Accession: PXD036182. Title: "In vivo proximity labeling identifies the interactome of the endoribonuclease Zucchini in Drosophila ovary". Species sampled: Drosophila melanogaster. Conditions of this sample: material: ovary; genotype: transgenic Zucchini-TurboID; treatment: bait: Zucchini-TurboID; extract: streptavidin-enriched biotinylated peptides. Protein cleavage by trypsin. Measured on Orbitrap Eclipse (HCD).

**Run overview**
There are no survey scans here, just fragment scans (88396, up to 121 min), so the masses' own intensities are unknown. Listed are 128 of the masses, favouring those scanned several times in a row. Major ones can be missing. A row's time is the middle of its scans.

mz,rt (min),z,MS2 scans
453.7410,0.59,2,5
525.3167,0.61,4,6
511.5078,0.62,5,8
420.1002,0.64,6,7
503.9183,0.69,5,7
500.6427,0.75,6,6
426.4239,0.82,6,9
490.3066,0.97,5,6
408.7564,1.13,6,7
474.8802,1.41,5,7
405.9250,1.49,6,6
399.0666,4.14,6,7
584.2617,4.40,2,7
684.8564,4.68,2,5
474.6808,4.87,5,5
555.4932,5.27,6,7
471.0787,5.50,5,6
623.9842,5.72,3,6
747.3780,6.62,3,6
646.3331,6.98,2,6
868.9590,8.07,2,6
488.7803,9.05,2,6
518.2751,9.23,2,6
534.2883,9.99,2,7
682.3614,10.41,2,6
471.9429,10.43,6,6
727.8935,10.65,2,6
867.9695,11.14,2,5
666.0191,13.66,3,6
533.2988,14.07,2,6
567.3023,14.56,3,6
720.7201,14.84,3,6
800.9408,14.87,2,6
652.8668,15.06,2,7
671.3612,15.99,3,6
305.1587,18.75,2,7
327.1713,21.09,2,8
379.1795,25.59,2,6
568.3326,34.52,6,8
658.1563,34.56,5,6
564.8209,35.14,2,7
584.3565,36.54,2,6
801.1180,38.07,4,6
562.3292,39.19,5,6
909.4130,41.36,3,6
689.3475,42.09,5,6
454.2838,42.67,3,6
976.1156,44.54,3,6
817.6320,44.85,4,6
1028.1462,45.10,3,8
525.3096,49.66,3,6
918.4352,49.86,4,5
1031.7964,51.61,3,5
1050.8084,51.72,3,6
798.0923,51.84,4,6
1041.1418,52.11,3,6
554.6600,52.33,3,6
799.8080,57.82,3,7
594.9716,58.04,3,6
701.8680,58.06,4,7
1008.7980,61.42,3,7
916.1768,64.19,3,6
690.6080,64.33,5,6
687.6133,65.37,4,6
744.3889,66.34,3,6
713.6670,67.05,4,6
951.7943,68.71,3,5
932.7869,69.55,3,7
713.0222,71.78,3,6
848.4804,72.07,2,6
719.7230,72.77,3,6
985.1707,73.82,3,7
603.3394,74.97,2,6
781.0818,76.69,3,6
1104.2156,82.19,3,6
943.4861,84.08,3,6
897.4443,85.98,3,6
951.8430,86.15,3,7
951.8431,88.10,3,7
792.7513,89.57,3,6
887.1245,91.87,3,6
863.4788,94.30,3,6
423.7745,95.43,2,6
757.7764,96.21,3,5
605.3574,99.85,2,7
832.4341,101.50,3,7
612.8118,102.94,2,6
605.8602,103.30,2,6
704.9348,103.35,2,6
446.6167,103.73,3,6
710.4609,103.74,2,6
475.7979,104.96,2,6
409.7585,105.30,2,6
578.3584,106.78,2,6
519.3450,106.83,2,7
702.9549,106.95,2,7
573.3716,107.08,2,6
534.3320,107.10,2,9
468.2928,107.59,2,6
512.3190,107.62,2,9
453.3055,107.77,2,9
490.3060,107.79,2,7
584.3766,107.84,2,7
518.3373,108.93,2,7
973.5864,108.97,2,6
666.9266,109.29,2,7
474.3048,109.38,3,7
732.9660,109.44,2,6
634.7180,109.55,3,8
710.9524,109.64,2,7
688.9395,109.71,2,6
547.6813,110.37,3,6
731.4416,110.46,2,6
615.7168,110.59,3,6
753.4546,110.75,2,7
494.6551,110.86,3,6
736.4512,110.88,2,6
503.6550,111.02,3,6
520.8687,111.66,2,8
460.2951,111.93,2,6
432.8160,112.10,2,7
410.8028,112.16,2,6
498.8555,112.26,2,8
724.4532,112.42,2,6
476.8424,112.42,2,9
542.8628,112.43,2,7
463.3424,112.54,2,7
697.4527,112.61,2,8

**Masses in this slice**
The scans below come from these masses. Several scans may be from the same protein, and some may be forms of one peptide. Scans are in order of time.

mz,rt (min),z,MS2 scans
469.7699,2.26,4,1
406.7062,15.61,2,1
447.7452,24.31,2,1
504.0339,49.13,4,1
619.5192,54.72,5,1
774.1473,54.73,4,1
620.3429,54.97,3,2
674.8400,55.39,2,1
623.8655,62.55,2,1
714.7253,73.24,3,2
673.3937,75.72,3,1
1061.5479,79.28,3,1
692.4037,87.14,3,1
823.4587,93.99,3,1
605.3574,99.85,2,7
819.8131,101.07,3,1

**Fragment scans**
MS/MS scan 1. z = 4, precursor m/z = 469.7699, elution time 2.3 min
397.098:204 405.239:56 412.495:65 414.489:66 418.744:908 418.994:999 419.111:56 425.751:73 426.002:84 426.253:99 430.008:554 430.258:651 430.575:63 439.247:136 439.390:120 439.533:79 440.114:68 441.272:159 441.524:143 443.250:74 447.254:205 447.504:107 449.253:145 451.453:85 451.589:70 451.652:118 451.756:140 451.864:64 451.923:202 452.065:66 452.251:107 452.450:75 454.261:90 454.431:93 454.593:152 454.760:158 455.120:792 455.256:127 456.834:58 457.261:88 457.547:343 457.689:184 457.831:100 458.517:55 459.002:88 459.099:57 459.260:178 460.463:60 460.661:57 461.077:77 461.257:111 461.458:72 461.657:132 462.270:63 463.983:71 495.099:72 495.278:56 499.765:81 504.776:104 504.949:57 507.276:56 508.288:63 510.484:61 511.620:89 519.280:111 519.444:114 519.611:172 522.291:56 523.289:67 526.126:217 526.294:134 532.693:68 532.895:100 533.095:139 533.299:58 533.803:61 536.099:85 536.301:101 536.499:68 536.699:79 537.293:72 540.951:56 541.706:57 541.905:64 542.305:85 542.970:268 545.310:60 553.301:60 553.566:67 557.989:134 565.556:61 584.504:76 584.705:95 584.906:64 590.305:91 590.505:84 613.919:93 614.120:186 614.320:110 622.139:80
Suggested sequence: unassigned

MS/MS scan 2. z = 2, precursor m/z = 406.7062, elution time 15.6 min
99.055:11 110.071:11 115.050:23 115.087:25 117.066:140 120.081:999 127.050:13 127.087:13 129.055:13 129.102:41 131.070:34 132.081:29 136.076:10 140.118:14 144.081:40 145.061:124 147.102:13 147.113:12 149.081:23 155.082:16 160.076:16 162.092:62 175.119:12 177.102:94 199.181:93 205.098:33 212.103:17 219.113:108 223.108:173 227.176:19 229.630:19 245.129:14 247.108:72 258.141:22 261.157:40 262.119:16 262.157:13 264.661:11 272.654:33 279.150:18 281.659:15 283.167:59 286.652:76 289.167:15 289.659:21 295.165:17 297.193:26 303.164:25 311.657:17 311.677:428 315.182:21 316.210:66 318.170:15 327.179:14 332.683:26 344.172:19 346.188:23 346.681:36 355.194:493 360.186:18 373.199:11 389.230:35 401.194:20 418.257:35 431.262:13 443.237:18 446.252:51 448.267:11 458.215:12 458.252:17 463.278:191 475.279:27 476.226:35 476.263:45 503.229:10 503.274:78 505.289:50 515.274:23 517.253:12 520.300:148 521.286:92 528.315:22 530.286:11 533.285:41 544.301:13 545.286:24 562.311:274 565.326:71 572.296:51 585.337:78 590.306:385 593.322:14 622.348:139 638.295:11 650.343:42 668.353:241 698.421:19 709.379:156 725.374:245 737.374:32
Suggested sequence: unassigned

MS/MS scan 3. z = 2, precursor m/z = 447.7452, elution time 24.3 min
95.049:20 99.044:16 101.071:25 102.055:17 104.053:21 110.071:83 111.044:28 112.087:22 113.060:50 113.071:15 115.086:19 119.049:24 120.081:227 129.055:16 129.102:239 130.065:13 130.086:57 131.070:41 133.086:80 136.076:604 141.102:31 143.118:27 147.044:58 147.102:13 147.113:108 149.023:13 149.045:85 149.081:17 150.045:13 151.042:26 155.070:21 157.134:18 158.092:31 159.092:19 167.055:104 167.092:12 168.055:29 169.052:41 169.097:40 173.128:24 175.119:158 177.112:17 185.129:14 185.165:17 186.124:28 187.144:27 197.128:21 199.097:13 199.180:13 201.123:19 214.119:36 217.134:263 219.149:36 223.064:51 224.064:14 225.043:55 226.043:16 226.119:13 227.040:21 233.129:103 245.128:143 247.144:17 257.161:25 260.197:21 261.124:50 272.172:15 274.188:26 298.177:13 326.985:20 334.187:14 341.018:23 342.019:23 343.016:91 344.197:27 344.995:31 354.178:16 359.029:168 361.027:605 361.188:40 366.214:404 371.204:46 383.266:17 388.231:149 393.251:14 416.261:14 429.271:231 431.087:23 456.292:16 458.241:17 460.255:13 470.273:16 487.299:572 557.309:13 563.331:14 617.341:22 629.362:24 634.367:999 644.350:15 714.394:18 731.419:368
Suggested sequence: YPFVNVR, confident, 99%
What each peak is:
- y5, 634.367
- immonium Y, 136.076
- y4, 487.299
- y6++, 366.214
- y6, 731.419
- int. PF-CO, 217.134
- immonium F, 120.081
- y1, 175.119
- y3, 388.231
- int. PF, 245.128
- a2, 233.129
- b2, 261.124
- y3-NH3, 371.204
- int. FVN, 361.188
- int. FV-CO, 219.149
- int. VN, 214.119
- y1-NH3, 158.092
- int. VN-CO, 186.124
- int. PFV, 344.197
- y2, 274.188
- y2-NH3, 257.161
- y5-NH3, 617.341
- immonium R-NH3, 112.087
- y6-NH3, 714.394
- int. PFVN, 458.241
- int. FV, 247.144
- y4-NH3, 470.273
- int. PFVNV, 557.309
- int. FVNV, 460.255

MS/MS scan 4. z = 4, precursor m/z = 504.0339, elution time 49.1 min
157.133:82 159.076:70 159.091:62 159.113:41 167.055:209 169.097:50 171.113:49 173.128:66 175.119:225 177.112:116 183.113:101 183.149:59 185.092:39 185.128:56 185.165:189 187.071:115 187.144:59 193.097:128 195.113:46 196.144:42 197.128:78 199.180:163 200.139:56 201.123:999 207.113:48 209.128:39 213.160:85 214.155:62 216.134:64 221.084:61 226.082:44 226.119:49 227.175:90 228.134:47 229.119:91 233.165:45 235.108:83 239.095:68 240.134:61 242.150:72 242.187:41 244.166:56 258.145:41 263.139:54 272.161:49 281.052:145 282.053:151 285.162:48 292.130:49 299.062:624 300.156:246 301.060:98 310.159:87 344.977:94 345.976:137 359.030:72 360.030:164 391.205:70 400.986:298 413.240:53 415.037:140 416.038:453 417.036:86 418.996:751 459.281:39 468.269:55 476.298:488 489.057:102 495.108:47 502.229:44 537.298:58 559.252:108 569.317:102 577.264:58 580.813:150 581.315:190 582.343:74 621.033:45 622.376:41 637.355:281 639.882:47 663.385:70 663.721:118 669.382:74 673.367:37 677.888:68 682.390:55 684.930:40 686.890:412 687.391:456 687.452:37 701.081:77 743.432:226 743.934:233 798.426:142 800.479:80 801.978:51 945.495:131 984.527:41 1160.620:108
Suggested sequence: DLDALIVISKFEHTQKR, confident, 99%
What each peak is:
- a2, 201.123
- y11++ iso1, 687.391
- y11++, 686.890
- y10++, 637.355
- int. LDA, 300.156
- y12++ iso1, 743.934
- y12++, 743.432
- y1, 175.119
- y9++ iso1, 581.315
- y9++, 580.813
- y6, 798.426
- y7, 945.495
- y9, 1160.620
- b2, 229.119
- y5, 669.382
- y6-NH3++, 391.205
- y11-H2O++, 677.888
- y8++, 537.298
- int. LDAL, 413.240

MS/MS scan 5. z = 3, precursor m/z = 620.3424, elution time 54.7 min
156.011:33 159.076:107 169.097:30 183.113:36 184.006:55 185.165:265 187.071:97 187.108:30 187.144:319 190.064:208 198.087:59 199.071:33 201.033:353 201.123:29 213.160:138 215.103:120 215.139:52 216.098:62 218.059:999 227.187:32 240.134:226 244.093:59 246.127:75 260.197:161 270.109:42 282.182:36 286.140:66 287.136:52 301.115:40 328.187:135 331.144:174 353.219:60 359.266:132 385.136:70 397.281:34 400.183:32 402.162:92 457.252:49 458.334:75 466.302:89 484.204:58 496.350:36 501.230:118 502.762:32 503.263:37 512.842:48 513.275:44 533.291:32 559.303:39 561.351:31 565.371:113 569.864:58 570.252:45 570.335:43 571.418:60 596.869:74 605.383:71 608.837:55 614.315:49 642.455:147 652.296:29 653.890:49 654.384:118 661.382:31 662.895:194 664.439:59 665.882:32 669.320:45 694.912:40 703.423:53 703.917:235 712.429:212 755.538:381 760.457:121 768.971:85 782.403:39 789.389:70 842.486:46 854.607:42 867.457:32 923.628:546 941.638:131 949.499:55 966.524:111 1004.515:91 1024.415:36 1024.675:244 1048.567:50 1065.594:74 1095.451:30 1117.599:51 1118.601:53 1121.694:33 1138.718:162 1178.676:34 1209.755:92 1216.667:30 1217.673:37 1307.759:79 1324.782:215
Suggested sequence: none found

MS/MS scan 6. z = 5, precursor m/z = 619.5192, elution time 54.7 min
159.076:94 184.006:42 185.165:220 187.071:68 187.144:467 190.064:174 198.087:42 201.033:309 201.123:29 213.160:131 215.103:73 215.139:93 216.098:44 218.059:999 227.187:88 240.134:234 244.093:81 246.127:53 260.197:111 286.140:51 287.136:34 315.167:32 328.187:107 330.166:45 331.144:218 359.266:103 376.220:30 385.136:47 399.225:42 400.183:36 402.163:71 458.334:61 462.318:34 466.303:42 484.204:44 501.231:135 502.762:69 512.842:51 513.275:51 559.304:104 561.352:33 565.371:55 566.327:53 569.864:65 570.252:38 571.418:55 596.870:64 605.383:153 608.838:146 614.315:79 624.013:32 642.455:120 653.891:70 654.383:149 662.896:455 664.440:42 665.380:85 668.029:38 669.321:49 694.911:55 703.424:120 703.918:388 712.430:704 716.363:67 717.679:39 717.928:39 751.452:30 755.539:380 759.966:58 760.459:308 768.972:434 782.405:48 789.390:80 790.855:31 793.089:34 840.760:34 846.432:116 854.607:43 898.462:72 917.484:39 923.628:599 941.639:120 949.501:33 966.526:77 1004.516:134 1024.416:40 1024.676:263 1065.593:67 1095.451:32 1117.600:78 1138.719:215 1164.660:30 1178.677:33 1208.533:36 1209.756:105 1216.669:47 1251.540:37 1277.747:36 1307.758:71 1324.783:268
Suggested sequence: TIDAGVC[Carbamidomethyl]NYSRDLDALIVISKFEHTQK, probable, 90%
What each peak is:
- a2, 187.144
- y10++, 608.838
- y8, 1004.516
- y21+++, 846.432
- y9++, 559.304
- b2, 215.139
- y11++, 665.380
- y6, 789.390
- y9, 1117.600
- y23+++, 898.462
- y8++, 502.762
- y4, 513.275
- y10, 1216.669
- b3, 330.166
- y7, 917.484
- y20+++, 793.089
- b14++, 790.855
- y3, 376.220

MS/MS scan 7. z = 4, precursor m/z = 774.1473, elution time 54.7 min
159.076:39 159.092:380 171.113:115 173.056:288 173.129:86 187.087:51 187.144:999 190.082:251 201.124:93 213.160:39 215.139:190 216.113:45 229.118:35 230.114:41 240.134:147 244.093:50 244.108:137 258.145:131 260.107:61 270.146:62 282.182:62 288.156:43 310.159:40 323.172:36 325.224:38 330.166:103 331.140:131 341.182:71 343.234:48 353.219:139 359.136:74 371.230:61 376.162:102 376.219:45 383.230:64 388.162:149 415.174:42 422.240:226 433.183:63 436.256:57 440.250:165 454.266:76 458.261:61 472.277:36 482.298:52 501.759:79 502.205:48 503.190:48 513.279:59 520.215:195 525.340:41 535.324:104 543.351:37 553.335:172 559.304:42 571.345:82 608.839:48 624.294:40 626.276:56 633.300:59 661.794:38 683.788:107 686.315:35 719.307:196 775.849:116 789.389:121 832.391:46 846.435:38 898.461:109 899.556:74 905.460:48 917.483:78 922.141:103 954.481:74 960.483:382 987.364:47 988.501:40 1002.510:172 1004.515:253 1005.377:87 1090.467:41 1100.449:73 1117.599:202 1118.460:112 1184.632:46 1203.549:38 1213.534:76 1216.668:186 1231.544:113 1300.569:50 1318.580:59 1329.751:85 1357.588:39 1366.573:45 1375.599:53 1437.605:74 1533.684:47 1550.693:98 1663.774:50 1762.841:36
The same neutral mass as scan 6, in a different charge state and at about the same time. The peaks in common include that scan's y7, y8, y9, y9++, y10, y10++, y21+++ and y23+++.
Suggested sequence: TIDAGVC[Carbamidomethyl]NYSRDLDALIVISKFEHTQK, probable, 90%
What each peak is:
- a2, 187.144
- y25+++, 960.483
- y8, 1004.515
- y9, 1117.599
- b2, 215.139
- y10, 1216.668
- int. AGVC[Carbamidomethyl], 388.162
- y2-NH3, 258.145
- y6, 789.389
- y23+++, 898.461
- b3, 330.166
- y24+++, 922.141
- y11, 1329.751
- y7, 917.483
- y4, 513.279
- int. DAG, 244.093
- y10++, 608.839
- y3, 376.219
- y9++, 559.304
- y21+++, 846.435

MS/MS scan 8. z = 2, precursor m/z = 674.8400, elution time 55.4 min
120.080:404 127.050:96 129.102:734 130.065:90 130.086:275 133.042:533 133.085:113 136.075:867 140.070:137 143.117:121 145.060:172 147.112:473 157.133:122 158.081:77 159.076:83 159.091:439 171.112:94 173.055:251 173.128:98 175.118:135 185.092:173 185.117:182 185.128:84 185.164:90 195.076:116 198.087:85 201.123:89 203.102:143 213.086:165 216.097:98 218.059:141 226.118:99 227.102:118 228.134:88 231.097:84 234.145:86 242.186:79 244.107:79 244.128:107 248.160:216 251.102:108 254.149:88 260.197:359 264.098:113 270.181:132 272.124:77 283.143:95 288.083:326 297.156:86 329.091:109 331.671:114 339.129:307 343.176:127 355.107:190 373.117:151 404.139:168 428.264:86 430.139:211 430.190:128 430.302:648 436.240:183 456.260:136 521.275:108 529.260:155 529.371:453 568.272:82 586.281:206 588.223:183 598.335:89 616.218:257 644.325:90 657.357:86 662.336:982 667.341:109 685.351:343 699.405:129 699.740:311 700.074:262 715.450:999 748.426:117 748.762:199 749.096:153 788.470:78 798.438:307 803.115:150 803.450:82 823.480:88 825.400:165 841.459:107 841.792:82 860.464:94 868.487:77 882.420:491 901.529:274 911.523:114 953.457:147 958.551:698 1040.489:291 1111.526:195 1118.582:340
Suggested sequence: ETC[Carbamidomethyl]GWWVGIIK, confident, 99%
What each peak is:
- y6, 715.450
- y1-H2O, 129.102
- y8, 958.551
- y4, 430.302
- immonium C(cam), 133.042
- y1, 147.112
- y5, 529.371
- immonium W, 159.091
- y2, 260.197
- y9, 1118.582
- y1-NH3, 130.086
- y7, 901.529
- b5-H2O, 616.218
- b4-H2O, 430.139
- int. C[Carbamidomethyl]GW, 404.139
- b2-H2O, 213.086
- b3-H2O, 373.117
- a2, 203.102
- int. WVGI, 456.260
- int. VGI, 270.181
- int. GWW, 430.190
- int. WVG, 343.176
- b2, 231.097
- y2-H2O, 242.186

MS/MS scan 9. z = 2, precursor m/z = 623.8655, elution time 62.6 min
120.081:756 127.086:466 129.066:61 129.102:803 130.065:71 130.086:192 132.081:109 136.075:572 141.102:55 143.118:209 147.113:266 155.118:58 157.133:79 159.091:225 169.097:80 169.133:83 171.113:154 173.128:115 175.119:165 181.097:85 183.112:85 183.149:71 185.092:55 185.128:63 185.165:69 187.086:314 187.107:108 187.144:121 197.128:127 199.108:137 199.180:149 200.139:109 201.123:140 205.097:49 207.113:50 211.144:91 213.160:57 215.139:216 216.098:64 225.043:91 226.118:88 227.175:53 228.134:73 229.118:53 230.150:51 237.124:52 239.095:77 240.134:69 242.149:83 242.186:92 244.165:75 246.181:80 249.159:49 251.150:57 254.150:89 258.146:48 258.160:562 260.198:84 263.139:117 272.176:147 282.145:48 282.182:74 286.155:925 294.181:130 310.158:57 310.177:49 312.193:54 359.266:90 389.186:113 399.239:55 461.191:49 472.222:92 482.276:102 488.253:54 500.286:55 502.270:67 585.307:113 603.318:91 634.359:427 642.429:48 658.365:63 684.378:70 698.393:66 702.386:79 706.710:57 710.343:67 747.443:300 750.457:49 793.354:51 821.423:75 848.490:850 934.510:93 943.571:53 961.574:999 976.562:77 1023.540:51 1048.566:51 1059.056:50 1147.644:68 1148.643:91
Suggested sequence: VWITIGSMLVK, confident, 99%
What each peak is:
- y9, 961.574
- b2, 286.155
- y8, 848.490
- y1-H2O, 129.102
- a2, 258.160
- y6, 634.359
- y7, 747.443
- y1, 147.113
- immonium W, 159.091
- y1-NH3, 130.086
- int. IGSM, 389.186
- b4-H2O, 482.276
- y10 iso1, 1148.643
- y3, 359.266
- y2, 246.181
- int. IGS-H2O, 240.134
- y10, 1147.644
- b3, 399.239
- b4, 500.286
- y9-H2O, 943.571
- int. IGS, 258.146

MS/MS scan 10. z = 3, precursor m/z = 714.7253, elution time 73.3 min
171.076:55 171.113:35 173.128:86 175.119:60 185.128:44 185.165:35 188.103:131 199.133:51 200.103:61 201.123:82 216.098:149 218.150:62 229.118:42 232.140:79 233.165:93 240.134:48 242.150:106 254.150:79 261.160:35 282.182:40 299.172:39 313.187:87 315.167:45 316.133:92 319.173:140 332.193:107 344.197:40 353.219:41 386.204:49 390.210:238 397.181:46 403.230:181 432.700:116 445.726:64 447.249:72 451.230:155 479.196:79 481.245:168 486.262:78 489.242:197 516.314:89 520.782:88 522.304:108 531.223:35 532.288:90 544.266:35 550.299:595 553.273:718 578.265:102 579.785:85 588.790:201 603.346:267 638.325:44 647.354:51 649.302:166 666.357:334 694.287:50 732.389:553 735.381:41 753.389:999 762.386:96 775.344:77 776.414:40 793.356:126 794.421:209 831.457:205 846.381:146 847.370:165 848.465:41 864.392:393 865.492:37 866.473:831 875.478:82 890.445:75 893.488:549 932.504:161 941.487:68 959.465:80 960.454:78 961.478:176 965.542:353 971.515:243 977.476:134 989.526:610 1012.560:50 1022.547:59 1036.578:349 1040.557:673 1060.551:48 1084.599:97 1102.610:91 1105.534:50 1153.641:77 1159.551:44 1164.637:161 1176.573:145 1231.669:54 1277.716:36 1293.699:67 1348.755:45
Suggested sequence: ELAHVPFVFIGTVESIANAK, confident, 99%
What each peak is:
- b9, 1040.557
- y10, 989.526
- b5, 550.299
- y7, 732.389
- b8, 893.488
- y6, 603.346
- y10-H2O, 971.515
- b7, 794.421
- y8, 831.457
- y4, 403.230
- y9, 932.504
- b4, 451.230
- a5, 522.304
- y3, 332.193
- y11-H2O, 1084.599
- int. FI-CO, 233.165
- y11, 1102.610
- b5-H2O, 532.288
- y5, 516.314
- b9++, 520.782
- b8-H2O, 875.478
- y2-NH3, 201.123
- y10-H2O++, 486.262
- b10, 1153.641
- b8++, 447.249
- b12-H2O, 1293.699
- y2, 218.150
- b9-H2O, 1022.547
- y12-H2O, 1231.669
- b6, 647.354
- a9, 1012.560
- y4-NH3, 386.204
- y13, 1348.755
- y3-NH3, 315.167
- int. LA, 185.128
- int. VE, 229.118
- b7-H2O, 776.414
- int. VPF, 344.197
- int. IAN, 299.172
- a8, 865.492
- int. IG, 171.113
- int. FI, 261.160

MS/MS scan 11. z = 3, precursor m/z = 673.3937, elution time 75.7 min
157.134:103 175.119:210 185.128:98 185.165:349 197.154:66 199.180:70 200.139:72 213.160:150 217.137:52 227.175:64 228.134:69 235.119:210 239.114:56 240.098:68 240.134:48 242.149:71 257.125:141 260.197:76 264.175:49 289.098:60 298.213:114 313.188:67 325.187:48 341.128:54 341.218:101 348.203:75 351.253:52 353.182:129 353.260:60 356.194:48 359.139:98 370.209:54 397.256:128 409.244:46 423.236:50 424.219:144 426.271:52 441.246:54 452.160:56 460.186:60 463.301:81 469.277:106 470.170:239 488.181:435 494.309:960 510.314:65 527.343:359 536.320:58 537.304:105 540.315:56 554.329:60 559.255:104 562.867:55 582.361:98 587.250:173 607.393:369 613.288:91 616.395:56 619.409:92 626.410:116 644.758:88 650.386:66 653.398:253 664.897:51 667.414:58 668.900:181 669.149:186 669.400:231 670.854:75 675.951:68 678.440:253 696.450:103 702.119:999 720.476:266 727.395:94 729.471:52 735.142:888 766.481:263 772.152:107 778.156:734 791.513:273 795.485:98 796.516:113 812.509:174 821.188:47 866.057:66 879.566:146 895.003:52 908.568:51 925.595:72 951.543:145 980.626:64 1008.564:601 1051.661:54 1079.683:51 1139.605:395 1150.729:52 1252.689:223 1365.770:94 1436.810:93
Suggested sequence: IVQQIAILMGC[Carbamidomethyl]AILPHLK, confident, 99%
What each peak is:
- y4, 494.309
- y9, 1008.564
- y10, 1139.605
- y5, 607.393
- a2, 185.165
- y7, 791.513
- y6, 720.476
- b7, 766.481
- b6, 653.398
- y11, 1252.689
- b2, 213.160
- b8, 879.566
- y8, 951.543
- y3, 397.256
- int. IAI, 298.213
- b4, 469.277
- b3, 341.218
- b5, 582.361
- y12, 1365.770
- y13, 1436.810
- y2, 260.197
- int. LPH, 348.203
- int. QIA, 313.188
- int. GC[Carbamidomethyl]A, 289.098
- int. QQIA, 441.246
- int. QQI, 370.209
- int. QIAI, 426.271
- y16-NH3++, 895.003
- int. VQQ, 356.194

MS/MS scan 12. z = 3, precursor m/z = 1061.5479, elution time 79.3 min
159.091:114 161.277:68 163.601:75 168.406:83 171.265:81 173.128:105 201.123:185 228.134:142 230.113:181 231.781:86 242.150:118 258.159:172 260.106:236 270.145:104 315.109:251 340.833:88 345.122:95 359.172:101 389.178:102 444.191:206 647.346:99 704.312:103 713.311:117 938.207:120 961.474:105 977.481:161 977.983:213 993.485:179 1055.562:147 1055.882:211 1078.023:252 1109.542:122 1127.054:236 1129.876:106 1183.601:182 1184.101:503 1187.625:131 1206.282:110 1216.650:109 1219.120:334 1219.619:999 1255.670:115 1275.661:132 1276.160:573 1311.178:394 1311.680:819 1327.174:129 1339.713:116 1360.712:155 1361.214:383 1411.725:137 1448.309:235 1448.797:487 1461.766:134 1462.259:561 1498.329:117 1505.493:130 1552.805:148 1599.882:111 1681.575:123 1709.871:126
Suggested sequence: VC[Carbamidomethyl]TTVAIAIVAESC[Carbamidomethyl]RPFTVLPALMNEYR at M+1, probable, 90%
What each peak is:
- y21++ iso1, 1219.619
- y23++ iso1, 1311.680
- y22++ iso1, 1276.160
- y26++ iso1, 1462.259
- y20++ iso1, 1184.101
- y23++, 1311.178
- y24++ iso1, 1361.214
- y21++, 1219.120
- b2, 260.106
- y19++, 1127.054
- y16++ iso1, 977.983
- b4-H2O, 444.191
- y20++, 1183.601
- y8, 993.485
- y16++, 977.481
- y24++, 1360.712
- y26++, 1461.766
- y22++, 1275.661
- y10-H2O, 1187.625
- int. LMN, 359.172

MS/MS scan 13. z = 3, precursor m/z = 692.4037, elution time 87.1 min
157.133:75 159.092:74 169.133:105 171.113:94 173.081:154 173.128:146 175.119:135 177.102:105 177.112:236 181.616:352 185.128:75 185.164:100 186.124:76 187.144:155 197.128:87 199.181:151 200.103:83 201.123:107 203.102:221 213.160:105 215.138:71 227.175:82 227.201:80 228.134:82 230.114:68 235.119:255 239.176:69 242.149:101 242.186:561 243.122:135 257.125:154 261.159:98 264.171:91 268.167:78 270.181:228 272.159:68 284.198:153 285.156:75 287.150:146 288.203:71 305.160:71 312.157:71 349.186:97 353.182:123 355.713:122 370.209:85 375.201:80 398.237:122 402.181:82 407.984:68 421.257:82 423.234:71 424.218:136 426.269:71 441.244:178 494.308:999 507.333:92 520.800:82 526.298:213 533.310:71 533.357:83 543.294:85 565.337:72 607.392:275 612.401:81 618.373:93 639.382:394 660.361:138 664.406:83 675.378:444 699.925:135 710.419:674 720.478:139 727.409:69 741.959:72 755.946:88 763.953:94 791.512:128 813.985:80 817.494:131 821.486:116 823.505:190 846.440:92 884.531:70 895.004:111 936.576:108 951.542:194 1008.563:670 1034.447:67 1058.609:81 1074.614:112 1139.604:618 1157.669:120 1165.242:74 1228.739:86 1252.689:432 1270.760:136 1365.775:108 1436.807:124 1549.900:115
Compared with scan 11, the neutral mass is about 57.03 Da heavier. Recurring here: scan 11's y6, y7, y8, y9, y10, y11, y12 and y13. Shifted by that mass: that scan's b4 to 526.298, b5 to 639.382, b6 to 710.419, b7 to 823.505.
Suggested sequence: [Carbamidomethyl]-IVQQIAILMGC[Carbamidomethyl]AILPHLK, probable, 90%
What each peak is:
- y4, 494.308
- b6, 710.419
- y9, 1008.563
- y10, 1139.604
- a2, 242.186
- y11, 1252.689
- b5, 639.382
- y5, 607.392
- int. PH, 235.119
- b2, 270.181
- b4, 526.298
- y8, 951.542
- b7, 823.505
- int. QQIA, 441.244
- int. QQ, 257.125
- int. IL-CO, 199.181
- y6, 720.478
- y7, 791.512
- y13, 1436.807
- b3, 398.237
- y14, 1549.900
- y16-NH3++, 895.004
- y12, 1365.775
- int. QI, 242.149
- b1, 171.113
- int. QQI, 370.209
- int. VQ, 228.134
- int. GC[Carbamidomethyl]AI, 402.181
- int. IL, 227.175
- int. IA, 185.128
- int. IA-CO, 157.133
- int. QIAI, 426.269

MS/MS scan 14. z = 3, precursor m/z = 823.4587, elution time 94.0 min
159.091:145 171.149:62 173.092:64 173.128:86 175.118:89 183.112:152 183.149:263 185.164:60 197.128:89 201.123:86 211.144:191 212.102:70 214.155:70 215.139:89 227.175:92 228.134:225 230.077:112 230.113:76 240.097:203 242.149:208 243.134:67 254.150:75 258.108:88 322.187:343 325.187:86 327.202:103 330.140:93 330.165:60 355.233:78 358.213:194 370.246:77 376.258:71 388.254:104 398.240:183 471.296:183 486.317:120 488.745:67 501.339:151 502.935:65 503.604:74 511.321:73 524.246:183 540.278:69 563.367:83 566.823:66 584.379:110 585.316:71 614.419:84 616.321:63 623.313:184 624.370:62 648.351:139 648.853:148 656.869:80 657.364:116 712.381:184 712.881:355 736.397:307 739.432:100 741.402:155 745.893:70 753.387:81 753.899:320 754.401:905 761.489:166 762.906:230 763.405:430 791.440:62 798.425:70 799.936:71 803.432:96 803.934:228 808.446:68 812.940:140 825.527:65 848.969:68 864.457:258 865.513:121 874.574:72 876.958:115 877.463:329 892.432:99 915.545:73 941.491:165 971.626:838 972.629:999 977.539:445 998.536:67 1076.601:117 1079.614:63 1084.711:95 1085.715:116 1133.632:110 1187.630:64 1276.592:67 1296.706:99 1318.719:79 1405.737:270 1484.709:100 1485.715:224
Suggested sequence: LNVAIEVNPISNQVLQLVSDFR, confident, 99%
What each peak is:
- y8, 977.539
- y2, 322.187
- y6, 736.397
- y12, 1405.737
- y7, 864.457
- b2, 228.134
- y5, 623.313
- b4, 398.240
- y4, 524.246
- y9, 1076.601
- b3, 327.202
- b7, 739.432
- int. SNQ, 330.140
- y1, 175.118
- int. NPI, 325.187
- y11, 1318.719
- int. LQL, 355.233
- a4, 370.246
- b5, 511.321
- y14-NH3++, 799.936
- int. PISNQ, 540.278
- y14++, 808.446
- y10-NH3, 1187.630

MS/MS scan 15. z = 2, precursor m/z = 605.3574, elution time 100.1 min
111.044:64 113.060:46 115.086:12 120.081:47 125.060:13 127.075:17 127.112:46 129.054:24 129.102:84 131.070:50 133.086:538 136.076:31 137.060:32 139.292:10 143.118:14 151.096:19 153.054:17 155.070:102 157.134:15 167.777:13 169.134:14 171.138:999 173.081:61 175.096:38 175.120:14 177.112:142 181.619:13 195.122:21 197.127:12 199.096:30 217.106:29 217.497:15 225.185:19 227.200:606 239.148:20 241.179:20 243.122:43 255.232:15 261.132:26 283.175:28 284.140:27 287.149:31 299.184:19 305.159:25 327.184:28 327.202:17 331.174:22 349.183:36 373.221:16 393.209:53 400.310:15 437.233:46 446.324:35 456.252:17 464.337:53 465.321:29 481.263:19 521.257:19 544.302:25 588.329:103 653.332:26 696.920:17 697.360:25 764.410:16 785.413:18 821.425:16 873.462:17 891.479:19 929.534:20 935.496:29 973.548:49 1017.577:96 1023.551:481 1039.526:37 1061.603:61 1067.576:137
Suggested sequence: none found

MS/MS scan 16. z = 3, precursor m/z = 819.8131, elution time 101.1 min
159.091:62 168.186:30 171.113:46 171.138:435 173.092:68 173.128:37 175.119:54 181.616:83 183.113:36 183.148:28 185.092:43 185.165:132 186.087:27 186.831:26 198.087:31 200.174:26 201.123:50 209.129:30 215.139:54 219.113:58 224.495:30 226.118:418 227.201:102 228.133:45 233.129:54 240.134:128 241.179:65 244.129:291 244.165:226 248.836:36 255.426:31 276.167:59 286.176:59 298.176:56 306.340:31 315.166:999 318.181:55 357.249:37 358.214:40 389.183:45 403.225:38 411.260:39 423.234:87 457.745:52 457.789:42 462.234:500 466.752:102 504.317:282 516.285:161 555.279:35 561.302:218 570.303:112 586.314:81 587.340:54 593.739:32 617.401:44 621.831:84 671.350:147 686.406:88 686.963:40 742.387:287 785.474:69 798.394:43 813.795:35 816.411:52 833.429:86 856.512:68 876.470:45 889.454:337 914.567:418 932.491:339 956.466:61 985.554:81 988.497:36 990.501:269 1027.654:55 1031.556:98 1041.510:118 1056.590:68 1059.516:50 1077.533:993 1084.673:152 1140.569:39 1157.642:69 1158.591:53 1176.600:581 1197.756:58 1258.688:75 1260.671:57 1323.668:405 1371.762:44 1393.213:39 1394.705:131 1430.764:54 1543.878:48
Suggested sequence: NTTARAFAVVASALGIPSLLPFLK, probable, 90%
What each peak is:
- y8, 914.567
- b9, 932.491
- y4, 504.317
- b10++, 516.285
- y10, 1084.673
- b9++, 466.752
- b10, 1031.556
- b8, 833.429
- b13-H2O++, 621.831
- b12-H2O++, 586.314
- y11, 1197.756
- b13, 1260.671
- y9, 1027.654
- b15, 1430.764
- b8-NH3, 816.411
- b9-H2O++, 457.745
- b16, 1543.878
- y5, 617.401
- y8++, 457.789
- prec-H2O+++, 813.795
- b2-H2O, 198.087
Another precursor seems to contribute: TAITDASGVASLLTTAEAVVTEIPK, charge 3, m/z 820.11; its peaks: b2 173.092, y2 244.165, b3 286.176, y3 357.249, y5 587.340, y6 686.406, y7 785.474, y8 856.512, y9 985.554, y10 1056.590, y11 1157.642, y12 1258.688

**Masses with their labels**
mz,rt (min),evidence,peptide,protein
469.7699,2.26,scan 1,unknown,-
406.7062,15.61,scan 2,unknown,-
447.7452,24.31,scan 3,YPFVNVR,Fmr1
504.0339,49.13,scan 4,DLDALIVISKFEHTQKR,Fmr1
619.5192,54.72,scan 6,TIDAGVC[Carbamidomethyl]NYSRDLDALIVISKFEHTQK,Fmr1
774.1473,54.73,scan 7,TIDAGVC[Carbamidomethyl]NYSRDLDALIVISKFEHTQK,Fmr1
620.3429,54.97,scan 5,unknown,-
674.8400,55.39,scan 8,ETC[Carbamidomethyl]GWWVGIIK,Fmr1
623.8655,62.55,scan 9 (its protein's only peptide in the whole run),VWITIGSMLVK,Pdrg1 (rests on one peptide)
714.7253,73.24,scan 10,ELAHVPFVFIGTVESIANAK,Fmr1
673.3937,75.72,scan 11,IVQQIAILMGC[Carbamidomethyl]AILPHLK,Sf3b1
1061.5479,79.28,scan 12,VC[Carbamidomethyl]TTVAIAIVAESC[Carbamidomethyl]RPFTVLPALMNEYR at M+1,Sf3b1
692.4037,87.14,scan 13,[Carbamidomethyl]-IVQQIAILMGC[Carbamidomethyl]AILPHLK,Sf3b1
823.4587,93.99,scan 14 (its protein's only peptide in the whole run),LNVAIEVNPISNQVLQLVSDFR,Adgf-A (rests on one peptide)
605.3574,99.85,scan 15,unknown,-
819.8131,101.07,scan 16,NTTARAFAVVASALGIPSLLPFLK,Sf3b1

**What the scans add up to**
- Scans 3, 4, 6, 7, 8 and 10: 5 peptides of Fragile X messenger ribonucleoprotein 1 homolog (Fmr1, Q9NFU0). These scans cover residues 41-47, 77-87, 155-182 and 337-356 of its 684 residues.
- Scans 11, 12, 13 and 16: 3 peptides of Splicing factor 3B subunit 1 (Sf3b1, Q9VPR5). These scans cover residues 662-685, 703-720 and 1146-1173 of its 1340 residues.